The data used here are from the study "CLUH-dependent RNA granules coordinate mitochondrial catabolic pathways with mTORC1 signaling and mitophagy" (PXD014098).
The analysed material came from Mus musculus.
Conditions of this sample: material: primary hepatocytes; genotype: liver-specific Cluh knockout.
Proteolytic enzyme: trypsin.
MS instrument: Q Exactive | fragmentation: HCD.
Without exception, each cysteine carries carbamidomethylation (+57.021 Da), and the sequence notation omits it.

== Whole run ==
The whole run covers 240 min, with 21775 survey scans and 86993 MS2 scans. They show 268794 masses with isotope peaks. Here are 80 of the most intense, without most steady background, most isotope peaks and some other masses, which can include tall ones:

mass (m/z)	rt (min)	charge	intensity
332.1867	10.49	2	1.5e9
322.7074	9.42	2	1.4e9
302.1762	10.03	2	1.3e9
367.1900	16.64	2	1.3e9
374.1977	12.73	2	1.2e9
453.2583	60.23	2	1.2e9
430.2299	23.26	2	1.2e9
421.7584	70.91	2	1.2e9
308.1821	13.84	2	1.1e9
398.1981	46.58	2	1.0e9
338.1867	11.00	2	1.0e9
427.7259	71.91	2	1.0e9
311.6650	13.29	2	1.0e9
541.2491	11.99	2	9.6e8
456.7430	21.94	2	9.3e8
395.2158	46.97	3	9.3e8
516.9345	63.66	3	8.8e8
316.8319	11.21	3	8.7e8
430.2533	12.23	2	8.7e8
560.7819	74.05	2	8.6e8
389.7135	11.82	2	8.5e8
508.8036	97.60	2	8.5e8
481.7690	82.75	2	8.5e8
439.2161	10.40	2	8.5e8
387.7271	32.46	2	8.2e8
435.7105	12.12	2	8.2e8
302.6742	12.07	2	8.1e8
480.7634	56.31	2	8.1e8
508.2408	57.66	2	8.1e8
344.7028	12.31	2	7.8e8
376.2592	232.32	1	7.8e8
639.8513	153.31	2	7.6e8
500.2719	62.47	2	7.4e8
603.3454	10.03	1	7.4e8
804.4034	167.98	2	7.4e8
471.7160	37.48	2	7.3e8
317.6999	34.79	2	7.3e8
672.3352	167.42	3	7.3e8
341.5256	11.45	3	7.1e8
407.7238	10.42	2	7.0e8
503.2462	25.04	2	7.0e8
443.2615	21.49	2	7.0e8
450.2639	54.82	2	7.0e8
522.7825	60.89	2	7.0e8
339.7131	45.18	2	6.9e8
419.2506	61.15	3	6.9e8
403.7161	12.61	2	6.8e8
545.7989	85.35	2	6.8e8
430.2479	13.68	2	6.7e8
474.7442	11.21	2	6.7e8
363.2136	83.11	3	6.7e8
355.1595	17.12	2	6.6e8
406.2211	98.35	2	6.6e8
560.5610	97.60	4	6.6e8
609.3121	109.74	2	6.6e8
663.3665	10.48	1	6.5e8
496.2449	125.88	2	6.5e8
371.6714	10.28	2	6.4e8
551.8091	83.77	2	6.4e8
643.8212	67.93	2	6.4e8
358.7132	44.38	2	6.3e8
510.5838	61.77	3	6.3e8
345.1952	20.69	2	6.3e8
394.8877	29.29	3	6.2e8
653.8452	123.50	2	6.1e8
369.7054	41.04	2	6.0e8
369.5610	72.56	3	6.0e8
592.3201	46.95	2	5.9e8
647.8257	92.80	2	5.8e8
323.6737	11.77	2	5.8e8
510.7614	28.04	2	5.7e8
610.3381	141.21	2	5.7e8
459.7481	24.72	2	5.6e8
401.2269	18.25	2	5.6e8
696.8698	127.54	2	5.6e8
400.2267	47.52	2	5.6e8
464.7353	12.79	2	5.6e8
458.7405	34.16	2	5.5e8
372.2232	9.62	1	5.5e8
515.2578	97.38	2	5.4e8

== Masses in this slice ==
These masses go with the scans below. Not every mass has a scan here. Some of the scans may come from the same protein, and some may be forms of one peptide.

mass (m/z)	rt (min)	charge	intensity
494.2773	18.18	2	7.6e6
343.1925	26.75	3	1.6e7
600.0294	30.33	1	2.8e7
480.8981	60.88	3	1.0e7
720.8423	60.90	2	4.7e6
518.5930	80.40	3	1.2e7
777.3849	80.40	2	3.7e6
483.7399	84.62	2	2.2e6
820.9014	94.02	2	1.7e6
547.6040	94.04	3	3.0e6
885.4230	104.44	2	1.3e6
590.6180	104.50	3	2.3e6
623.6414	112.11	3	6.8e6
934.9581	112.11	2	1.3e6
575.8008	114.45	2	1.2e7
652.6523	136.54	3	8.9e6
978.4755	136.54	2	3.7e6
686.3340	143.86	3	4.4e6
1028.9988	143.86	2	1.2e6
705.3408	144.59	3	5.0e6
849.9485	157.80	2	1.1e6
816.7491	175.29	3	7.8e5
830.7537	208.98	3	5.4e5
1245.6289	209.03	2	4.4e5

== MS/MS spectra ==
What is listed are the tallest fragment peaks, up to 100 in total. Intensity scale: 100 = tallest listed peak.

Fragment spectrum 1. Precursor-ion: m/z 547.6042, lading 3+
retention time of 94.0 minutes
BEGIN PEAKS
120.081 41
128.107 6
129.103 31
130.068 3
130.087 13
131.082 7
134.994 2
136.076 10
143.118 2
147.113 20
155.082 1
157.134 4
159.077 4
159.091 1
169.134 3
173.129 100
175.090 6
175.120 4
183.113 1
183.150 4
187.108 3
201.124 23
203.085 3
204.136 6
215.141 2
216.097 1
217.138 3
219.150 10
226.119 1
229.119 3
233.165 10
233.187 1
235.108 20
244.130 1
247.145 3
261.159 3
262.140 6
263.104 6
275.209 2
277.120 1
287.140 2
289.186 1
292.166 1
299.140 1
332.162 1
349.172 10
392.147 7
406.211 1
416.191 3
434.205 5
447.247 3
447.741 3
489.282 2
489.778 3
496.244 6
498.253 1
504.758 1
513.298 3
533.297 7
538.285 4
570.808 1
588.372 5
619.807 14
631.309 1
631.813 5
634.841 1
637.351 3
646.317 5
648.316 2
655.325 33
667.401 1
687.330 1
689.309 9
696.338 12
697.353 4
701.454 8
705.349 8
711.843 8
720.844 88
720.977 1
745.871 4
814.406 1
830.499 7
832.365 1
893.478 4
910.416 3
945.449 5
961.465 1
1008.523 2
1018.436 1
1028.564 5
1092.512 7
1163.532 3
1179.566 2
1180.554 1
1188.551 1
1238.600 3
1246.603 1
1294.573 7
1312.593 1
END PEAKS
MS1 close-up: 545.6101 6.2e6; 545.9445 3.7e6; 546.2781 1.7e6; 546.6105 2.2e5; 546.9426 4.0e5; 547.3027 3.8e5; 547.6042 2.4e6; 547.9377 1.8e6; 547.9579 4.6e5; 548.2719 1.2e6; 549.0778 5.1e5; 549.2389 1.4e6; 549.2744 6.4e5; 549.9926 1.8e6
Peaks accounted for: 147.113 y1 +K; 262.140 y2 +D; 349.172 y3 +S; 175.090 y3(2+); 496.244 y4 +F; 893.478 y7 +RQL; 447.247 y7(2+); 1008.523 y8 +D; 504.758 y8(2+); 1238.600 y10 +TE; 619.807 y10(2+); 655.325 y11(2+) +A; 720.844 y12(2+) +M; 201.124 b2 +SI; 332.162 b3 +M; 129.103 y1-H2O; 130.087 y1-NH3; 244.130 y2-H2O; 646.317 y11-H2O(2+); 711.843 y12-H2O(2+); 183.113 b2-H2O; 173.129 a2; 203.085 internal MA; 233.165 internal LF-CO; 235.108 internal FS; 261.159 internal LF; 120.081 imm F
Best candidate: SIMATEDRQLFSDK (near certain, 99%)
From: Carbamoyl-phosphate synthase [ammonia], mitochondrial (Cps1, Q8C196)

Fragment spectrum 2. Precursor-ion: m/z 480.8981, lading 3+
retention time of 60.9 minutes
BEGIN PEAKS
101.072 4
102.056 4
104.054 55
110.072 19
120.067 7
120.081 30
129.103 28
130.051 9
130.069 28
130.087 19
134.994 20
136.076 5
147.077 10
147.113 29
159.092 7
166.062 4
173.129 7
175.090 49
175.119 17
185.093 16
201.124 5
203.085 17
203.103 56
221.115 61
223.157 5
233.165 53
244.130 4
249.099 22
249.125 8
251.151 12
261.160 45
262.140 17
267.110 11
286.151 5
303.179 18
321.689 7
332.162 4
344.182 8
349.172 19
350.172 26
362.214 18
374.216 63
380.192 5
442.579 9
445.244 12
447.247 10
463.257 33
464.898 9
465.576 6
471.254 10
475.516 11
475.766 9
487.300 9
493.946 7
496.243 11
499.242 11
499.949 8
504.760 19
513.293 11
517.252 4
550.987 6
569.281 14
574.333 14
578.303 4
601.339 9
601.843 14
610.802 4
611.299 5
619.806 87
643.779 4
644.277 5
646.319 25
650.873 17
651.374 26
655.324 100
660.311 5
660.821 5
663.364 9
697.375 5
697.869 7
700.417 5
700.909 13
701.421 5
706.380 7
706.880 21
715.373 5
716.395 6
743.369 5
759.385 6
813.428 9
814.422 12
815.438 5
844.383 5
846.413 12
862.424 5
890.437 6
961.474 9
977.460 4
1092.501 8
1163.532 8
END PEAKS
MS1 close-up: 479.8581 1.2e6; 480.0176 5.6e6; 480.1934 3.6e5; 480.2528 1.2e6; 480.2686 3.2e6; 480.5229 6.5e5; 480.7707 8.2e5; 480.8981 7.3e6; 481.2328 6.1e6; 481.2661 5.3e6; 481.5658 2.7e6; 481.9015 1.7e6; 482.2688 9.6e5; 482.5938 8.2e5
Relative to scan 1, this peptide measures about 200.12 Da lighter. Recurring here: scan 1's y2, y3, y3(2+), y4, y7(2+), y8(2+), y10(2+) and y11(2+).
Peaks accounted for: 147.113 y1 +K; 262.140 y2 +D; 349.172 y3 +S; 175.090 y3(2+); 496.243 y4 +F; 447.247 y7(2+) +RQL; 504.760 y8(2+) +D; 569.281 y9(2+) +E; 619.806 y10(2+) +T; 655.324 y11(2+) +A; 203.085 b2 +MA; 129.103 y1-H2O; 130.087 y1-NH3; 244.130 y2-H2O; 610.802 y10-H2O(2+); 611.299 y10-NH3(2+); 646.319 y11-H2O(2+); 101.072 imm Q; 102.056 imm E; 104.054 imm M; 120.081 imm F
Best candidate: MATEDRQLFSDK (near certain, 99%)
From: Carbamoyl-phosphate synthase [ammonia], mitochondrial (Cps1, Q8C196)

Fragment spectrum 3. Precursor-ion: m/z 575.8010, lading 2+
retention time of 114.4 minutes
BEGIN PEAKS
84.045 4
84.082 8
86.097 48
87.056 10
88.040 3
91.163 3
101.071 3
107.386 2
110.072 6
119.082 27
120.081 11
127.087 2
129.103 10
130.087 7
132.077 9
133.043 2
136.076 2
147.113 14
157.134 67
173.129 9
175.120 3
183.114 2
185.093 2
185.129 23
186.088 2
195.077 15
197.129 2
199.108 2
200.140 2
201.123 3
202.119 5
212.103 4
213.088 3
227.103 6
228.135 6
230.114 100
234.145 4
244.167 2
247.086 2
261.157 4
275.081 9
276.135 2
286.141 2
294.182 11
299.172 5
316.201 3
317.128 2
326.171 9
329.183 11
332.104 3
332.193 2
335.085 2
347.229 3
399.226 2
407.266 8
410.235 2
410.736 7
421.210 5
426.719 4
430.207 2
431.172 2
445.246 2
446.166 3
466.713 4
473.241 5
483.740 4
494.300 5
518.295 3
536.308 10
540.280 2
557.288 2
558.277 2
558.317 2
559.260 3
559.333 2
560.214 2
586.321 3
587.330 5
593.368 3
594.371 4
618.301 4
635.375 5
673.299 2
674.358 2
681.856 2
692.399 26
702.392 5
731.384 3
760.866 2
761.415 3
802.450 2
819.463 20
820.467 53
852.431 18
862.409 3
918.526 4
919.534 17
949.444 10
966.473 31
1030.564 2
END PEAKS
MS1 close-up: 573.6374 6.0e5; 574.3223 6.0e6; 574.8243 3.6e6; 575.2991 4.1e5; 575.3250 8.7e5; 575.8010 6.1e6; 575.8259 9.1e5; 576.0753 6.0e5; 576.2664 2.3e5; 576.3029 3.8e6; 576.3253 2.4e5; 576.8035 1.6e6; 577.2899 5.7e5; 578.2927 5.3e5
Peaks accounted for: 147.113 y1 +K; 294.182 y2 +F; 407.266 y3 +L; 536.308 y4 +E; 635.375 y5 +V; 692.399 y6 +G; 852.431 y7 +C; 426.719 y7(2+); 966.473 y8 +N; 483.740 y8(2+); 540.280 y9(2+) +L; 185.129 b2 +AL; 299.172 b3 +N; 129.103 y1-H2O; 130.087 y1-NH3; 518.295 y4-H2O; 949.444 y8-NH3; 157.134 a2; 286.141 internal GVE; 317.128 internal CGV; 332.104 internal NCG; 399.226 internal GVEL; 431.172 internal NCGV; 84.045 imm E-H2O; 84.082 imm K-NH3; 86.097 imm L/I; 87.056 imm N; 120.081 imm F; 133.043 imm C(cam)
Best candidate: ALNCGVELFK (near certain, 99%)
From: Carbamoyl-phosphate synthase [ammonia], mitochondrial (Cps1, Q8C196)

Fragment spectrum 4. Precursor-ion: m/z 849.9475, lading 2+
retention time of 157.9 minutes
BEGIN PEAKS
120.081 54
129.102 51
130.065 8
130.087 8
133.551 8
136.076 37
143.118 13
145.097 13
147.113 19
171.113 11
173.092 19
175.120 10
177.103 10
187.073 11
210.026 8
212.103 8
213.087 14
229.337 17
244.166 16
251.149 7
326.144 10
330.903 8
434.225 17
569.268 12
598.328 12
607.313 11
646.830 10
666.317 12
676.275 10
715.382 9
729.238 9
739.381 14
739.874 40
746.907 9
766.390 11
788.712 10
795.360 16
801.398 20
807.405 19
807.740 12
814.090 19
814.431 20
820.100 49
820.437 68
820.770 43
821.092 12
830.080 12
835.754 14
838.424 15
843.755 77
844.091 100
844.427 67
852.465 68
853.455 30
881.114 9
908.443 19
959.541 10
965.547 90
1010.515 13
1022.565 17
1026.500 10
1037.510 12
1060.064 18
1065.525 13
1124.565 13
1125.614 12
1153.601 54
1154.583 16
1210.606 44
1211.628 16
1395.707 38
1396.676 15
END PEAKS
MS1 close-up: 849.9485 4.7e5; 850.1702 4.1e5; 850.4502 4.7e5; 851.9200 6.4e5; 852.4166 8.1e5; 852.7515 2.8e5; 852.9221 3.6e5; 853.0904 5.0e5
Peaks accounted for: 814.431 y16(2+); 569.268 b5; 739.381 b7 +GL; 852.465 b8 +I; 965.547 b9 +L; 1022.565 b10 +G; 1153.601 b11 +M; 1210.606 b12 +G; 1395.707 b14 +GQ; 739.874 b15-H2O(2+); 173.092 a2; 1125.614 a11
Best candidate: AERPDGLILGMGGQTAL (near certain, 99%)
From: Carbamoyl-phosphate synthase [ammonia], mitochondrial (Cps1, Q8C196)

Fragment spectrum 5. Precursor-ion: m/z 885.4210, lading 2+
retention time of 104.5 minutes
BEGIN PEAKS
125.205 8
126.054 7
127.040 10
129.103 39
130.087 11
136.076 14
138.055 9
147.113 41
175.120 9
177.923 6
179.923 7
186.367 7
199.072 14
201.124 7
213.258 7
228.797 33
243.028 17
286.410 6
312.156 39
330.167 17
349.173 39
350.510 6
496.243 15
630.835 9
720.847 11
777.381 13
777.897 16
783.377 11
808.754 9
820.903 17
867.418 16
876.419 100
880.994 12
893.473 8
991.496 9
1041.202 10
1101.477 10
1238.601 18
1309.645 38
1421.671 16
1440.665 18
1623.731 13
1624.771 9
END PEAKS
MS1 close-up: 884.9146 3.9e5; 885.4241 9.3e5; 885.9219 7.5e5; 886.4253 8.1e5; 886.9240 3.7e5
Relative to scan 1, this peptide measures about 129.04 Da heavier. Shared peaks include scan 1's y1, y3, y4, y7, y10 and y12(2+). Moved by the same mass: that scan's b2 to 330.167 (b3 here).
Peaks accounted for: 147.113 y1 +K; 349.173 y3 +SD; 496.243 y4 +F; 893.473 y7 +RQL; 1238.601 y10 +TED; 1309.645 y11 +A; 1440.665 y12 +M; 720.847 y12(2+); 777.381 y13(2+) +I; 820.903 y14(2+) +S; 330.167 b3 +ESI; 1421.671 b12; 1623.731 b14 +SD; 129.103 y1-H2O; 130.087 y1-NH3; 991.496 y8-NH3; 199.072 b2-H2O; 312.156 b3-H2O; 876.419 precursor-H2O(2+); 201.124 internal SI
Best candidate: ESIMATEDRQLFSDK (near certain, 99%)
From: Carbamoyl-phosphate synthase [ammonia], mitochondrial (Cps1, Q8C196)

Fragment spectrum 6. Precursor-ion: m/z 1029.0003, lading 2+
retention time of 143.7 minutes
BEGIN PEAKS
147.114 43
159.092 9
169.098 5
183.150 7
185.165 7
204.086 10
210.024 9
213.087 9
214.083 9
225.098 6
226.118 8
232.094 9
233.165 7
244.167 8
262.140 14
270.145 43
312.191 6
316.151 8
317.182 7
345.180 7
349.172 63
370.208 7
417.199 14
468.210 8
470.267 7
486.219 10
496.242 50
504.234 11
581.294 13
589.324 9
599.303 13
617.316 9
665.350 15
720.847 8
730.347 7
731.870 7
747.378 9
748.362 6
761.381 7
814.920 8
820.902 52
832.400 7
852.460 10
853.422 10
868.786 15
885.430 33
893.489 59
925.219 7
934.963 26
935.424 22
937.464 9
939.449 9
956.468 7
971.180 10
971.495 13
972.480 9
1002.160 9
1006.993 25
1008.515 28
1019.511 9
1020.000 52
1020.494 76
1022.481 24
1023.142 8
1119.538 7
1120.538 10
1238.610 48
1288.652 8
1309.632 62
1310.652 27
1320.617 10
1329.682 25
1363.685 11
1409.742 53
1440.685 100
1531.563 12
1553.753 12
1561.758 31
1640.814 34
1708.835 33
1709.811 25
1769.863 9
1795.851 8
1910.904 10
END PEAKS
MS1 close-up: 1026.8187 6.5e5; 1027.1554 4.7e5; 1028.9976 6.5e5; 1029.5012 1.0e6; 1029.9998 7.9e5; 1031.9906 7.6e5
Relative to scan 5, the neutral mass is about 287.16 Da heavier. Shared peaks include that scan's y3, y4, y7, y10, y11, y12, y12(2+) and y14(2+). Moved by the same mass: scan 5's b3 to 617.316 (b6 here), b12 to 1708.835 (b15 here), b14 to 1910.904 (b17 here).
Peaks accounted for: 147.114 y1 +K; 262.140 y2 +D; 349.172 y3 +S; 496.242 y4 +F; 893.489 y7 +RQL; 1008.515 y8 +D; 1238.610 y10 +TE; 1309.632 y11 +A; 1440.685 y12 +M; 720.847 y12(2+); 1553.753 y13 +I; 1640.814 y14 +S; 820.902 y14(2+); 1769.863 y15 +E; 885.430 y15(2+); 934.963 y16(2+) +V; 417.199 b4; 504.234 b5 +S; 617.316 b6 +I; 748.362 b7 +M; 1320.617 b12; 1561.758 b14 +QL; 1708.835 b15 +F; 1795.851 b16 +S; 1910.904 b17 +D; 1119.538 y9-H2O; 1120.538 y9-NH3; 270.145 b3-H2O; 486.219 b5-H2O; 599.303 b6-H2O; 730.347 b7-H2O; 589.324 a6; 1020.000 precursor-H2O(2+); 1020.494 precursor-NH3(2+); 316.151 internal SVE
Best candidate: TSVESIMATEDRQLFSDK (near certain, 99%)
From: Carbamoyl-phosphate synthase [ammonia], mitochondrial (Cps1, Q8C196)

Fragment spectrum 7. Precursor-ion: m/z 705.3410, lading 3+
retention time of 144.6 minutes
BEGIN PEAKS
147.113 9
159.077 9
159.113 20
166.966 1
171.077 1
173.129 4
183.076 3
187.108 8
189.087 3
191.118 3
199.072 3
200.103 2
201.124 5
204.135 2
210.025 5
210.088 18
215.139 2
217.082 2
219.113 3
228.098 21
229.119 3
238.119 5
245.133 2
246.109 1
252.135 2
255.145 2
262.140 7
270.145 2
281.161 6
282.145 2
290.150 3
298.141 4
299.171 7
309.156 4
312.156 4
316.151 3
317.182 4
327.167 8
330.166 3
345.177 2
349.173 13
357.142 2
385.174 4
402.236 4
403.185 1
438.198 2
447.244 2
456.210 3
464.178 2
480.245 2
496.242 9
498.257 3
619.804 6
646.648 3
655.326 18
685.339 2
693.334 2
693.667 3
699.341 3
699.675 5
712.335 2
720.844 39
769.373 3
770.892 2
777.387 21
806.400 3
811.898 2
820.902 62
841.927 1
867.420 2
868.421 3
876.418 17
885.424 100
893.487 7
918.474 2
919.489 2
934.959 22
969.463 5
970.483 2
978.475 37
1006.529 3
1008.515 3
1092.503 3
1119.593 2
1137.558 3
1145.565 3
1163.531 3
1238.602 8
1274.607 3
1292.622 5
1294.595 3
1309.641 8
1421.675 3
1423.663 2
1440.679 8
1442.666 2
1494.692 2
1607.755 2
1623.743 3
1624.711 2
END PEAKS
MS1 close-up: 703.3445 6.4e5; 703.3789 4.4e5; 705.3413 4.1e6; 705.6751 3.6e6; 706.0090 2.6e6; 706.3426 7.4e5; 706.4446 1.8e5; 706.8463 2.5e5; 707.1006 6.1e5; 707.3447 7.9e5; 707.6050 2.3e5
Against scan 6, this peptide measures about 57.02 Da heavier. The peaks in common include scan 6's y8, y10, y11, y12, y12(2+), y14(2+), y15(2+) and y16(2+).
Peaks accounted for: 147.113 y1 +K; 262.140 y2 +D; 349.173 y3 +S; 496.242 y4 +F; 893.487 y7 +RQL; 447.244 y7(2+); 1008.515 y8 +D; 1137.558 y9 +E; 1238.602 y10 +T; 619.804 y10(2+); 1309.641 y11 +A; 655.326 y11(2+); 1440.679 y12 +M; 720.844 y12(2+); 777.387 y13(2+) +I; 820.902 y14(2+) +S; 885.424 y15(2+) +E; 934.959 y16(2+) +V; 978.475 y17(2+) +S; 159.077 b2 +GT; 246.109 b3 +S; 345.177 b4 +V; 876.418 b9; 1292.622 y11-NH3; 1423.663 y12-NH3; 712.335 y12-NH3(2+); 811.898 y14-H2O(2+); 969.463 y17-H2O(2+); 228.098 b3-H2O; 327.167 b4-H2O; 456.210 b5-H2O; 317.182 a4; 699.341 precursor-H2O(3+); 159.113 internal SV-CO; 171.077 internal TS-H2O; 173.129 internal SI-CO; 187.108 internal SV; 189.087 internal TS; 199.072 internal ES-H2O; 201.124 internal SI; 217.082 internal ES; 229.119 internal VE; 245.133 internal IM; 298.141 internal SVE-H2O; 312.156 internal ESI-H2O; 316.151 internal SVE; 330.166 internal ESI; 403.185 internal SVES; 699.675 precursor-H2O(3+) iso1
Best candidate: GTSVESIMATEDRQLFSDK (near certain, 99%)
From: Carbamoyl-phosphate synthase [ammonia], mitochondrial (Cps1, Q8C196)

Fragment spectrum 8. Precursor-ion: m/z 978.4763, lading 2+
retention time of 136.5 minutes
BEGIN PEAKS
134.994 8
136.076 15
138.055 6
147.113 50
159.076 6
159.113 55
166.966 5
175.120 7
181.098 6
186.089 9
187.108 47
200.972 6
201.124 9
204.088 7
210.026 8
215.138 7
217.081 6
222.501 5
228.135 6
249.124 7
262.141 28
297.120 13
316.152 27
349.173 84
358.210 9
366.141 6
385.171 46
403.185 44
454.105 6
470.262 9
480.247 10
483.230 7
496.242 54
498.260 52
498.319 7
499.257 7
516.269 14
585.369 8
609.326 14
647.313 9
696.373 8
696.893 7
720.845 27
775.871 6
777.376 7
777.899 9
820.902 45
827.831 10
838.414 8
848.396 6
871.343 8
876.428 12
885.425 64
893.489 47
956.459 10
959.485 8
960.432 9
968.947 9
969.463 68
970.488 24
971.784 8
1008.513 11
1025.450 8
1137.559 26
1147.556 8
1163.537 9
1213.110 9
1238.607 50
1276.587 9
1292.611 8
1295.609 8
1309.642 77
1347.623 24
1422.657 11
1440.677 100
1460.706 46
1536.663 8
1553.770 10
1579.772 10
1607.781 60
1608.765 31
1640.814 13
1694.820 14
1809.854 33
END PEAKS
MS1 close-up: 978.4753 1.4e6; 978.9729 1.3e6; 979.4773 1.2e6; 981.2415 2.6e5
Compared with scan 6, the neutral mass is about 101.05 Da lighter. Shared peaks include scan 6's y10, y11, y12, y12(2+), y13, y14, y14(2+) and y15(2+). Shifted by that mass: scan 6's b4 to 316.152 (b3 here), b5 to 403.185 (b4 here), b6 to 516.269 (b5 here), b7 to 647.313 (b6 here), b14 to 1460.706 (b13 here).
Peaks accounted for: 147.113 y1 +K; 262.141 y2 +D; 349.173 y3 +S; 496.242 y4 +F; 609.326 y5 +L; 893.489 y7 +RQ; 1008.513 y8 +D; 1137.559 y9 +E; 1238.607 y10 +T; 1309.642 y11 +A; 1440.677 y12 +M; 720.845 y12(2+); 1553.770 y13 +I; 1640.814 y14 +S; 820.902 y14(2+); 885.425 y15(2+) +E; 187.108 b2 +SV; 316.152 b3 +E; 403.185 b4 +S; 516.269 b5 +I; 647.313 b6 +M; 1347.623 b12; 1460.706 b13 +L; 1607.781 b14 +F; 1694.820 b15 +S; 1809.854 b16 +D; 1292.611 y11-NH3; 876.428 y15-H2O(2+); 385.171 b4-H2O; 498.260 b5-H2O; 159.113 a2; 969.463 precursor-H2O(2+); 201.124 internal SI; 217.081 internal ES
Best candidate: SVESIMATEDRQLFSDK (near certain, 99%)
From: Carbamoyl-phosphate synthase [ammonia], mitochondrial (Cps1, Q8C196)

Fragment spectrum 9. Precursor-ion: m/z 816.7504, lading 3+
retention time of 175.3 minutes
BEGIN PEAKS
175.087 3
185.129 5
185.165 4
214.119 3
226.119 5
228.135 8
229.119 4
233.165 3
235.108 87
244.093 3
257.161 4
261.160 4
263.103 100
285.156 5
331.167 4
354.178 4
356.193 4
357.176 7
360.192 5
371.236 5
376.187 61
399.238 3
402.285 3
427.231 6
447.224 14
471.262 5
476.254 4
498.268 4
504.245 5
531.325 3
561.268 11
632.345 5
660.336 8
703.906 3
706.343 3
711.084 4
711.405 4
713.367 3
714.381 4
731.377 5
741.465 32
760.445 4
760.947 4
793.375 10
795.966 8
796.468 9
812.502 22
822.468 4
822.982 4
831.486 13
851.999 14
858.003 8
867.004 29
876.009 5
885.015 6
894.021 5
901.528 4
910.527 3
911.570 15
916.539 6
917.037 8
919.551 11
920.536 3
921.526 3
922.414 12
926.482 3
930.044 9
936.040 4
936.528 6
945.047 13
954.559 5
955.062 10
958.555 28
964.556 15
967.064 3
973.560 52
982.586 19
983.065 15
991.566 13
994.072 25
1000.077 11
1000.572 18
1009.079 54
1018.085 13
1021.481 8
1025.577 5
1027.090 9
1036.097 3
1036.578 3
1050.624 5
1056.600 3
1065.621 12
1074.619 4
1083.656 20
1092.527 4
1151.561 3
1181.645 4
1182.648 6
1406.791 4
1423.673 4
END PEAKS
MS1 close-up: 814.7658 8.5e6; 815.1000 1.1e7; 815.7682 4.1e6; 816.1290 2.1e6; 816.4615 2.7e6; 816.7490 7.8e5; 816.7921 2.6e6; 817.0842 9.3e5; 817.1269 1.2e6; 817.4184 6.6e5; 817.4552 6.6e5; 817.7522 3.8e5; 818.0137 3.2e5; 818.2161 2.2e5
Peaks accounted for: 706.343 y6; 793.375 y7 +S; 922.414 y8 +E; 1021.481 y9 +V; 1092.527 y10 +A; 1423.673 y13 +PSF; 228.135 b2 +LN; 357.176 b3 +E; 1025.577 b9; 714.381 b13(2+); 1151.561 b21(2+); 936.528 b8-H2O
Best candidate: LNEINEKIAPSFAVESMEDALK (very likely, 90%)
From: Carbamoyl-phosphate synthase [ammonia], mitochondrial (Cps1, Q8C196)

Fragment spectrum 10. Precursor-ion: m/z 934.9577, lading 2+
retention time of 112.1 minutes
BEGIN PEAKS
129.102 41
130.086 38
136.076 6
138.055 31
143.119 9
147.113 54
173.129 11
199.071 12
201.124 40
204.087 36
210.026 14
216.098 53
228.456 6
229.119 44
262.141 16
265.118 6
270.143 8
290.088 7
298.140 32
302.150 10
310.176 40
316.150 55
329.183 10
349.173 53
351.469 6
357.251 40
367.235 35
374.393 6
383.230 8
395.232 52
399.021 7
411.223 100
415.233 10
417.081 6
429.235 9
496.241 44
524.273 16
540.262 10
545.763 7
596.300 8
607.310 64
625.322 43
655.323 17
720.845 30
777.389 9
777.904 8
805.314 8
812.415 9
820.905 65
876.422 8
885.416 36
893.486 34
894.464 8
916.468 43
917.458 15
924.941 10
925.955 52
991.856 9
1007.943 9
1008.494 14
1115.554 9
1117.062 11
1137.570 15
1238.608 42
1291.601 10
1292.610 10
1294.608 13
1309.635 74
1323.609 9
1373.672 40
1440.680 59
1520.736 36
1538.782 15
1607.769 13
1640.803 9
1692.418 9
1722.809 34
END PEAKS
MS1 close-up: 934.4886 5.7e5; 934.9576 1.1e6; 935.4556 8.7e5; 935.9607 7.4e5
Against scan 8, the neutral mass is about 87.04 Da lighter. Recurring here: scan 8's y9, y10, y11, y12, y12(2+), y14, y14(2+) and y15(2+). Shifted by that mass: scan 8's b3 to 229.119 (b2 here), b4 to 316.150 (b3 here), b5 to 429.235 (b4 here), b13 to 1373.672 (b12 here), b14 to 1520.736 (b13 here).
Peaks accounted for: 147.113 y1 +K; 262.141 y2 +D; 349.173 y3 +S; 496.241 y4 +F; 893.486 y7 +RQL; 1137.570 y9 +ED; 1238.608 y10 +T; 1309.635 y11 +A; 655.323 y11(2+); 1440.680 y12 +M; 720.845 y12(2+); 777.389 y13(2+) +I; 1640.803 y14 +S; 820.905 y14(2+); 885.416 y15(2+) +E; 229.119 b2 +VE; 316.150 b3 +S; 429.235 b4 +I; 1373.672 b12; 1520.736 b13 +F; 1607.769 b14 +S; 1722.809 b15 +D; 129.102 y1-H2O; 130.086 y1-NH3; 1292.610 y11-NH3; 876.422 y15-H2O(2+); 298.140 b3-H2O; 411.223 b4-H2O; 201.124 a2; 925.955 precursor-H2O(2+)
Best candidate: VESIMATEDRQLFSDK (near certain, 99%)
From: Carbamoyl-phosphate synthase [ammonia], mitochondrial (Cps1, Q8C196)

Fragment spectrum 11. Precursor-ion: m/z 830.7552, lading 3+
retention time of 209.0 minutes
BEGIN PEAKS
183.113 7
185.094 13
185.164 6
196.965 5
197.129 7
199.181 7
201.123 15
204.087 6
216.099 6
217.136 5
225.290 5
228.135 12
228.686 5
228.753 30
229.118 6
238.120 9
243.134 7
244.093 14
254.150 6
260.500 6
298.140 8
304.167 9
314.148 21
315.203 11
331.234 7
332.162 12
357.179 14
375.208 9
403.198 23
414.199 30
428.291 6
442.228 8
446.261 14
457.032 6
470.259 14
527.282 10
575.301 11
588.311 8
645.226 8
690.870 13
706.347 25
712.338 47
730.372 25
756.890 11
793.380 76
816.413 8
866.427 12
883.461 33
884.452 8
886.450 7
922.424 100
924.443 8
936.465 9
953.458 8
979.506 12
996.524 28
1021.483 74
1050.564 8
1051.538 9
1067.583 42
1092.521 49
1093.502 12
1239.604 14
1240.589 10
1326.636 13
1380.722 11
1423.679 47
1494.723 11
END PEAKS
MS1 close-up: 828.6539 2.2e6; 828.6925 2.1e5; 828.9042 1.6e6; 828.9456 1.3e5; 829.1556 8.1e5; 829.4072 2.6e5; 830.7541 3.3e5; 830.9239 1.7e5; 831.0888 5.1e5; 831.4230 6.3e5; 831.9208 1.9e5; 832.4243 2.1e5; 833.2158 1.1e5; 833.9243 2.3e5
Relative to scan 9, this peptide measures about 42.01 Da heavier. Recurring here: that scan's b2, b3, y6, y7, y8, y9, y10 and y13. Moved by the same mass: scan 9's b9 to 1067.583.
Peaks accounted for: 331.234 y3 +ALK; 446.261 y4 +D; 575.301 y5 +E; 706.347 y6 +M; 793.380 y7 +S; 922.424 y8 +E; 1021.483 y9 +V; 1092.521 y10 +A; 1239.604 y11 +F; 1326.636 y12 +S; 1423.679 y13 +P; 712.338 y13(2+); 1494.723 y14 +A; 228.135 b2 +LN; 357.179 b3 +E; 470.259 b4 +I; 883.461 b7 +NEK[Acetyl]; 442.228 b7(2+); 996.524 b8 +I; 1067.583 b9 +A; 866.427 b7-NH3; 979.506 b8-NH3; 1050.564 b9-NH3; 1380.722 b12-H2O; 690.870 b12-H2O(2+); 884.452 b16-NH3(2+); 185.094 internal PS; 201.123 internal VE-CO; 216.099 internal NE-CO; 229.118 internal VE; 243.134 internal EI; 244.093 internal NE; 314.148 internal PSF-H2O; 332.162 internal PSF; 403.198 internal APSF; 414.199 internal NEK[Acetyl]; 527.282 internal INEK[Acetyl]
Best candidate: LNEINEK[Acetyl]IAPSFAVESMEDALK (very likely, 90%)
From: Carbamoyl-phosphate synthase [ammonia], mitochondrial (Cps1, Q8C196)

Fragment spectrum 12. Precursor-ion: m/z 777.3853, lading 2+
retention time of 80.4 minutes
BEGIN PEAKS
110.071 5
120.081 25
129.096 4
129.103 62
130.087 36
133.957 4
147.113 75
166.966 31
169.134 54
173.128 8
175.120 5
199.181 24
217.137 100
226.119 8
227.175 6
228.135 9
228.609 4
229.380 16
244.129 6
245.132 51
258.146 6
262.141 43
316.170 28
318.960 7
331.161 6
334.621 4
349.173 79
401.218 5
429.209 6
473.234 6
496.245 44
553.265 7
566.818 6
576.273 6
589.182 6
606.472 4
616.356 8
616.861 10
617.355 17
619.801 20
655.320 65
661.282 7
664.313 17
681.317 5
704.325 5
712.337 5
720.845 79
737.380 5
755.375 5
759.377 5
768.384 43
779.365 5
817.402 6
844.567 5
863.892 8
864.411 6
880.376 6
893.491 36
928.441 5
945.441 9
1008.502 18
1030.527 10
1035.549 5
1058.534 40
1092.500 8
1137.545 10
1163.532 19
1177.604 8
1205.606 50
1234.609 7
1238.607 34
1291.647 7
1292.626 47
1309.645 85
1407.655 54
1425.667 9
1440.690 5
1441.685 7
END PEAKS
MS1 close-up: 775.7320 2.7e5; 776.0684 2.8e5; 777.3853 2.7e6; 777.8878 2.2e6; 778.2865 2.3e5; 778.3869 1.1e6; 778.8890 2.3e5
Compared with scan 1, this peptide measures about 87.03 Da lighter. Recurring here: scan 1's y3, y4, y7, y8, y10, y10(2+), y11(2+) and y12(2+). Shifted by that mass: that scan's b3 to 245.132 (b2 here).
Peaks accounted for: 147.113 y1 +K; 262.141 y2 +D; 349.173 y3 +S; 496.245 y4 +F; 737.380 y6 +QL; 893.491 y7 +R; 1008.502 y8 +D; 1137.545 y9 +E; 1238.607 y10 +T; 619.801 y10(2+); 1309.645 y11 +A; 655.320 y11(2+); 1440.690 y12 +M; 720.845 y12(2+); 245.132 b2 +IM; 316.170 b3 +A; 661.282 b6 +TED; 817.402 b7 +R; 945.441 b8 +Q; 473.234 b8(2+); 1058.534 b9 +L; 1205.606 b10 +F; 1292.626 b11 +S; 1407.655 b12 +D; 704.325 b12(2+); 129.103 y1-H2O; 130.087 y1-NH3; 244.129 y2-H2O; 331.161 y3-H2O; 1291.647 y11-H2O; 712.337 y12-NH3(2+); 217.137 a2; 1177.604 a10; 768.384 precursor-H2O(2+); 120.081 imm F; 1441.685 y12 iso1
Best candidate: IMATEDRQLFSDK (near certain, 99%)
From: Carbamoyl-phosphate synthase [ammonia], mitochondrial (Cps1, Q8C196)

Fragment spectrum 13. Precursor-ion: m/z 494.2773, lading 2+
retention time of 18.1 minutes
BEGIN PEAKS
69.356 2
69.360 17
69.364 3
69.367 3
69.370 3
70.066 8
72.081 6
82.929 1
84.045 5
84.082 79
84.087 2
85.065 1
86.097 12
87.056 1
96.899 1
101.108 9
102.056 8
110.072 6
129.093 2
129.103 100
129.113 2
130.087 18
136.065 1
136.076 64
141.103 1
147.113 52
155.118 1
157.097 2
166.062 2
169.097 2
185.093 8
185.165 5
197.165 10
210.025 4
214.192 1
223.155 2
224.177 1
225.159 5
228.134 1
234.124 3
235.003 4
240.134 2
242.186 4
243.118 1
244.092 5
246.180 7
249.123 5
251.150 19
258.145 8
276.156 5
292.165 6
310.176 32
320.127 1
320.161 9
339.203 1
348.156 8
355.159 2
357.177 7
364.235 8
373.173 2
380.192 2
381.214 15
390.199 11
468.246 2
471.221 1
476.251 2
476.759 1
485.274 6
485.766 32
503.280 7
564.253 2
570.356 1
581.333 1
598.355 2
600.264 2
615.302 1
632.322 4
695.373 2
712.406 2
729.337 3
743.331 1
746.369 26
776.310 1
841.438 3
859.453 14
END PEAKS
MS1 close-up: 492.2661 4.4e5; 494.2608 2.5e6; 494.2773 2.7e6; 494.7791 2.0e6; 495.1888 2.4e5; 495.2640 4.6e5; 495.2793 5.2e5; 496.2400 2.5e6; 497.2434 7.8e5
Peaks accounted for: 147.113 y1 +K; 276.156 y2 +E; 390.199 y3 +N; 503.280 y4 +I; 632.322 y5 +E; 746.369 y6 +N; 859.453 y7 +L; 242.186 b2 +KL; 485.274 b4 +NE; 598.355 b5 +I; 712.406 b6 +N; 841.438 b7 +E; 129.103 y1-H2O; 130.087 y1-NH3; 258.145 y2-H2O; 373.173 y3-NH3; 615.302 y5-NH3; 729.337 y6-NH3; 224.177 b2-H2O; 225.159 b2-NH3; 339.203 b3-NH3; 468.246 b4-NH3; 581.333 b5-NH3; 695.373 b6-NH3; 101.108 a1; 214.192 a2; 485.766 precursor-NH3(2+); 357.177 internal LNE; 471.221 internal NEIN; 84.045 imm E-H2O; 84.082 imm K-NH3; 86.097 imm L/I; 87.056 imm N; 102.056 imm E
Best candidate: KLNEINEK (near certain, 99%)
From: Carbamoyl-phosphate synthase [ammonia], mitochondrial (Cps1, Q8C196)

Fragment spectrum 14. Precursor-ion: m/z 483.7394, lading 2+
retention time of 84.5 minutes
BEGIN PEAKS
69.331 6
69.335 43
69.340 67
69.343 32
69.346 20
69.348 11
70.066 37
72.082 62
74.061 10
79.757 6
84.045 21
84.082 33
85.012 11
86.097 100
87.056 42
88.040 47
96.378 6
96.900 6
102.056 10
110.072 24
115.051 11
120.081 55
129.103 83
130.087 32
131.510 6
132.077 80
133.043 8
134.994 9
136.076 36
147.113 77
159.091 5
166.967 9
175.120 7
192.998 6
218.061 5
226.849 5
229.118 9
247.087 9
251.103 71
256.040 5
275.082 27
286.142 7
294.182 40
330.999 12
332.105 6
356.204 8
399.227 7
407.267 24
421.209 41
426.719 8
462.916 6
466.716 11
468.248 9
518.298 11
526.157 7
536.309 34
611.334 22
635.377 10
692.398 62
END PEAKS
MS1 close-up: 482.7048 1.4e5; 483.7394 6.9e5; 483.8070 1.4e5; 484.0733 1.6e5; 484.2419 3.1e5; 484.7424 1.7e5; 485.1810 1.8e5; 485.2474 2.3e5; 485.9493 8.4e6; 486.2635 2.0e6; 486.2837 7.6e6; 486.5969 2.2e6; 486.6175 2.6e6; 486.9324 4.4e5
Relative to scan 3, this peptide measures about 184.12 Da lighter. Shared peaks include that scan's y1, y2, y3, y4, y5, y6 and y7(2+).
Peaks accounted for: 147.113 y1 +K; 294.182 y2 +F; 407.267 y3 +L; 536.309 y4 +E; 635.377 y5 +V; 692.398 y6 +G; 426.719 y7(2+) +C; 275.082 b2 +NC; 332.105 b3 +G; 129.103 y1-H2O; 130.087 y1-NH3; 518.298 y4-H2O; 87.056 a1; 247.087 a2; 218.061 internal CG; 229.118 internal VE; 286.142 internal GVE; 399.227 internal GVEL; 72.082 imm V; 84.045 imm E-H2O; 84.082 imm K-NH3; 86.097 imm L/I; 102.056 imm E; 120.081 imm F; 133.043 imm C(cam)
Best candidate: NCGVELFK (near certain, 99%)
From: Carbamoyl-phosphate synthase [ammonia], mitochondrial (Cps1, Q8C196)

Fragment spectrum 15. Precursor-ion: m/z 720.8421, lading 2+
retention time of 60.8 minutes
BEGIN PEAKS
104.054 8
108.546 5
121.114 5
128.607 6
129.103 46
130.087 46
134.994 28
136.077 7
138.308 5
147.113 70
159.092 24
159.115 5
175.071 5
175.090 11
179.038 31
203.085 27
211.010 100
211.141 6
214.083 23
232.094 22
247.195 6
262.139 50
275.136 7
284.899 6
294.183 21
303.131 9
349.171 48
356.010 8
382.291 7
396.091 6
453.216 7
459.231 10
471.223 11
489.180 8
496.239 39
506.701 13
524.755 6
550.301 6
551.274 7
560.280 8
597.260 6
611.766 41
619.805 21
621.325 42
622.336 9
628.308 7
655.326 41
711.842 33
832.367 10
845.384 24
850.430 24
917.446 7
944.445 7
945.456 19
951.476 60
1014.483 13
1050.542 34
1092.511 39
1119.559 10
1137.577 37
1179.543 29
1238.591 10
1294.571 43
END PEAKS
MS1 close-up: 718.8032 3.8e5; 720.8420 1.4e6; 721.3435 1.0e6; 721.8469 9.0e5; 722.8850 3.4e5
The same neutral mass as scan 2, at another charge and at about the same time. Shared peaks include scan 2's b2, y1, y2, y3, y4, y10(2+) and y11(2+).
Peaks accounted for: 147.113 y1 +K; 262.139 y2 +D; 349.171 y3 +S; 496.239 y4 +F; 1238.591 y10; 619.805 y10(2+); 655.326 y11(2+) +A; 203.085 b2 +MA; 832.367 b7; 945.456 b8 +L; 1092.511 b9 +F; 1179.543 b10 +S; 1294.571 b11 +D; 129.103 y1-H2O; 130.087 y1-NH3; 1119.559 y9-H2O; 560.280 y9-H2O(2+); 175.090 a2; 917.446 a8; 711.842 precursor-H2O(2+); 104.054 imm M
Best candidate: MATEDRQLFSDK (near certain, 99%)
From: Carbamoyl-phosphate synthase [ammonia], mitochondrial (Cps1, Q8C196)

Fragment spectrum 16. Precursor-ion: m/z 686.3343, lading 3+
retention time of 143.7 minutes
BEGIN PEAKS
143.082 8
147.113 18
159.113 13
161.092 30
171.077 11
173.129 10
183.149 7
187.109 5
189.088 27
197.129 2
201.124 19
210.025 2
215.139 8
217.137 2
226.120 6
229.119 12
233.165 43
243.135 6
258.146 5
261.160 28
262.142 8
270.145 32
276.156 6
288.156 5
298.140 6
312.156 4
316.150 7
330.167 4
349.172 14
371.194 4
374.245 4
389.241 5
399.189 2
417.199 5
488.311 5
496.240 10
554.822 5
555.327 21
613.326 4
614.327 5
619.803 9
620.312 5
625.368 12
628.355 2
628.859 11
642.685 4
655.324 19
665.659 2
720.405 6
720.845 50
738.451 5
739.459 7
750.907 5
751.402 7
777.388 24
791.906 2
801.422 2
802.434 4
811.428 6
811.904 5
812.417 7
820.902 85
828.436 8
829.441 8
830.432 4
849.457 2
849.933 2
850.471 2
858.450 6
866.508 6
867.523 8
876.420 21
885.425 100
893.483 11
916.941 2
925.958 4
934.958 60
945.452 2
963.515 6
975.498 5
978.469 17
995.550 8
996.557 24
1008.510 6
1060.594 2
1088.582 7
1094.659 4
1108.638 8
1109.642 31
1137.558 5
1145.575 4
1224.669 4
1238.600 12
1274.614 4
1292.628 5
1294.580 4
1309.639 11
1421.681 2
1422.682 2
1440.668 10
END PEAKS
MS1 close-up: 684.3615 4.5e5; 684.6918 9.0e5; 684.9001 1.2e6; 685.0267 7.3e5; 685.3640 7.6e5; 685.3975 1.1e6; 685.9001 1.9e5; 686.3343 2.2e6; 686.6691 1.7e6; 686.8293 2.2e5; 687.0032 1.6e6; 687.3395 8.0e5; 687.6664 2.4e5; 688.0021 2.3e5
The same neutral mass as scan 6, at another charge and at about the same time. Recurring here: that scan's y8, y10, y11, y12, y12(2+), y14(2+), y15(2+) and y16(2+).
Peaks accounted for: 147.113 y1 +K; 262.142 y2 +D; 349.172 y3 +S; 496.240 y4 +F; 893.483 y7 +RQL; 1008.510 y8 +D; 1137.558 y9 +E; 1238.600 y10 +T; 619.803 y10(2+); 1309.639 y11 +A; 655.324 y11(2+); 1440.668 y12 +M; 720.845 y12(2+); 777.388 y13(2+) +I; 820.902 y14(2+) +S; 885.425 y15(2+) +E; 934.958 y16(2+) +V; 978.469 y17(2+) +S; 189.088 b2 +TS; 288.156 b3 +V; 417.199 b4 +E; 1292.628 y11-NH3; 1422.682 y12-H2O; 811.904 y14-H2O(2+); 876.420 y15-H2O(2+); 925.958 y16-H2O(2+); 171.077 b2-H2O; 270.145 b3-H2O; 399.189 b4-H2O; 161.092 a2; 159.113 internal SV-CO; 173.129 internal SI-CO; 187.109 internal SV; 201.124 internal SI; 229.119 internal VE; 233.165 internal LF-CO; 261.160 internal LF; 298.140 internal SVE-H2O; 312.156 internal ESI-H2O; 316.150 internal SVE; 330.167 internal ESI
Best candidate: TSVESIMATEDRQLFSDK (near certain, 99%)
From: Carbamoyl-phosphate synthase [ammonia], mitochondrial (Cps1, Q8C196)

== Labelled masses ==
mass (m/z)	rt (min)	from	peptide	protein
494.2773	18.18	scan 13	KLNEINEK	Cps1
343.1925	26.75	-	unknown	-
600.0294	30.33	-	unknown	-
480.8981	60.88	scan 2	MATEDRQLFSDK	Cps1
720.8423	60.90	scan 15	MATEDRQLFSDK	Cps1
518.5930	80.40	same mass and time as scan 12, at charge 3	IMATEDRQLFSDK	Cps1
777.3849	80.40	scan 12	IMATEDRQLFSDK	Cps1
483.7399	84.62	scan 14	NCGVELFK	Cps1
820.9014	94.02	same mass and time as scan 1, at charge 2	SIMATEDRQLFSDK	Cps1
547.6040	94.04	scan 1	SIMATEDRQLFSDK	Cps1
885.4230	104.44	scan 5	ESIMATEDRQLFSDK	Cps1
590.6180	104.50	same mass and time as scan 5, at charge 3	ESIMATEDRQLFSDK	Cps1
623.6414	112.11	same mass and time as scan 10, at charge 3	VESIMATEDRQLFSDK	Cps1
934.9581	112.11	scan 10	VESIMATEDRQLFSDK	Cps1
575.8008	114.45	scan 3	ALNCGVELFK	Cps1
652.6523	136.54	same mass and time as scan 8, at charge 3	SVESIMATEDRQLFSDK	Cps1
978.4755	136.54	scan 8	SVESIMATEDRQLFSDK	Cps1
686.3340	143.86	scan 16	TSVESIMATEDRQLFSDK	Cps1
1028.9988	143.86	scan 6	TSVESIMATEDRQLFSDK	Cps1
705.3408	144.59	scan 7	GTSVESIMATEDRQLFSDK	Cps1
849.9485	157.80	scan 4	AERPDGLILGMGGQTAL	Cps1
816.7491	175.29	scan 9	LNEINEKIAPSFAVESMEDALK	Cps1
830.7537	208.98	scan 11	LNEINEK[Acetyl]IAPSFAVESMEDALK	Cps1
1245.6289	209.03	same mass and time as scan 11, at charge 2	LNEINEK[Acetyl]IAPSFAVESMEDALK	Cps1

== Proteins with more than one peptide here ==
- Scans 1, 2, 3, 4, 5, 6, 7, 8, 9, 10, 11, 12, 13, 14, 15 and 16: 13 peptides of Carbamoyl-phosphate synthase [ammonia], mitochondrial (Cps1, Q8C196). These scans cover residues 498-522 and 535-575 of its 1500 residues.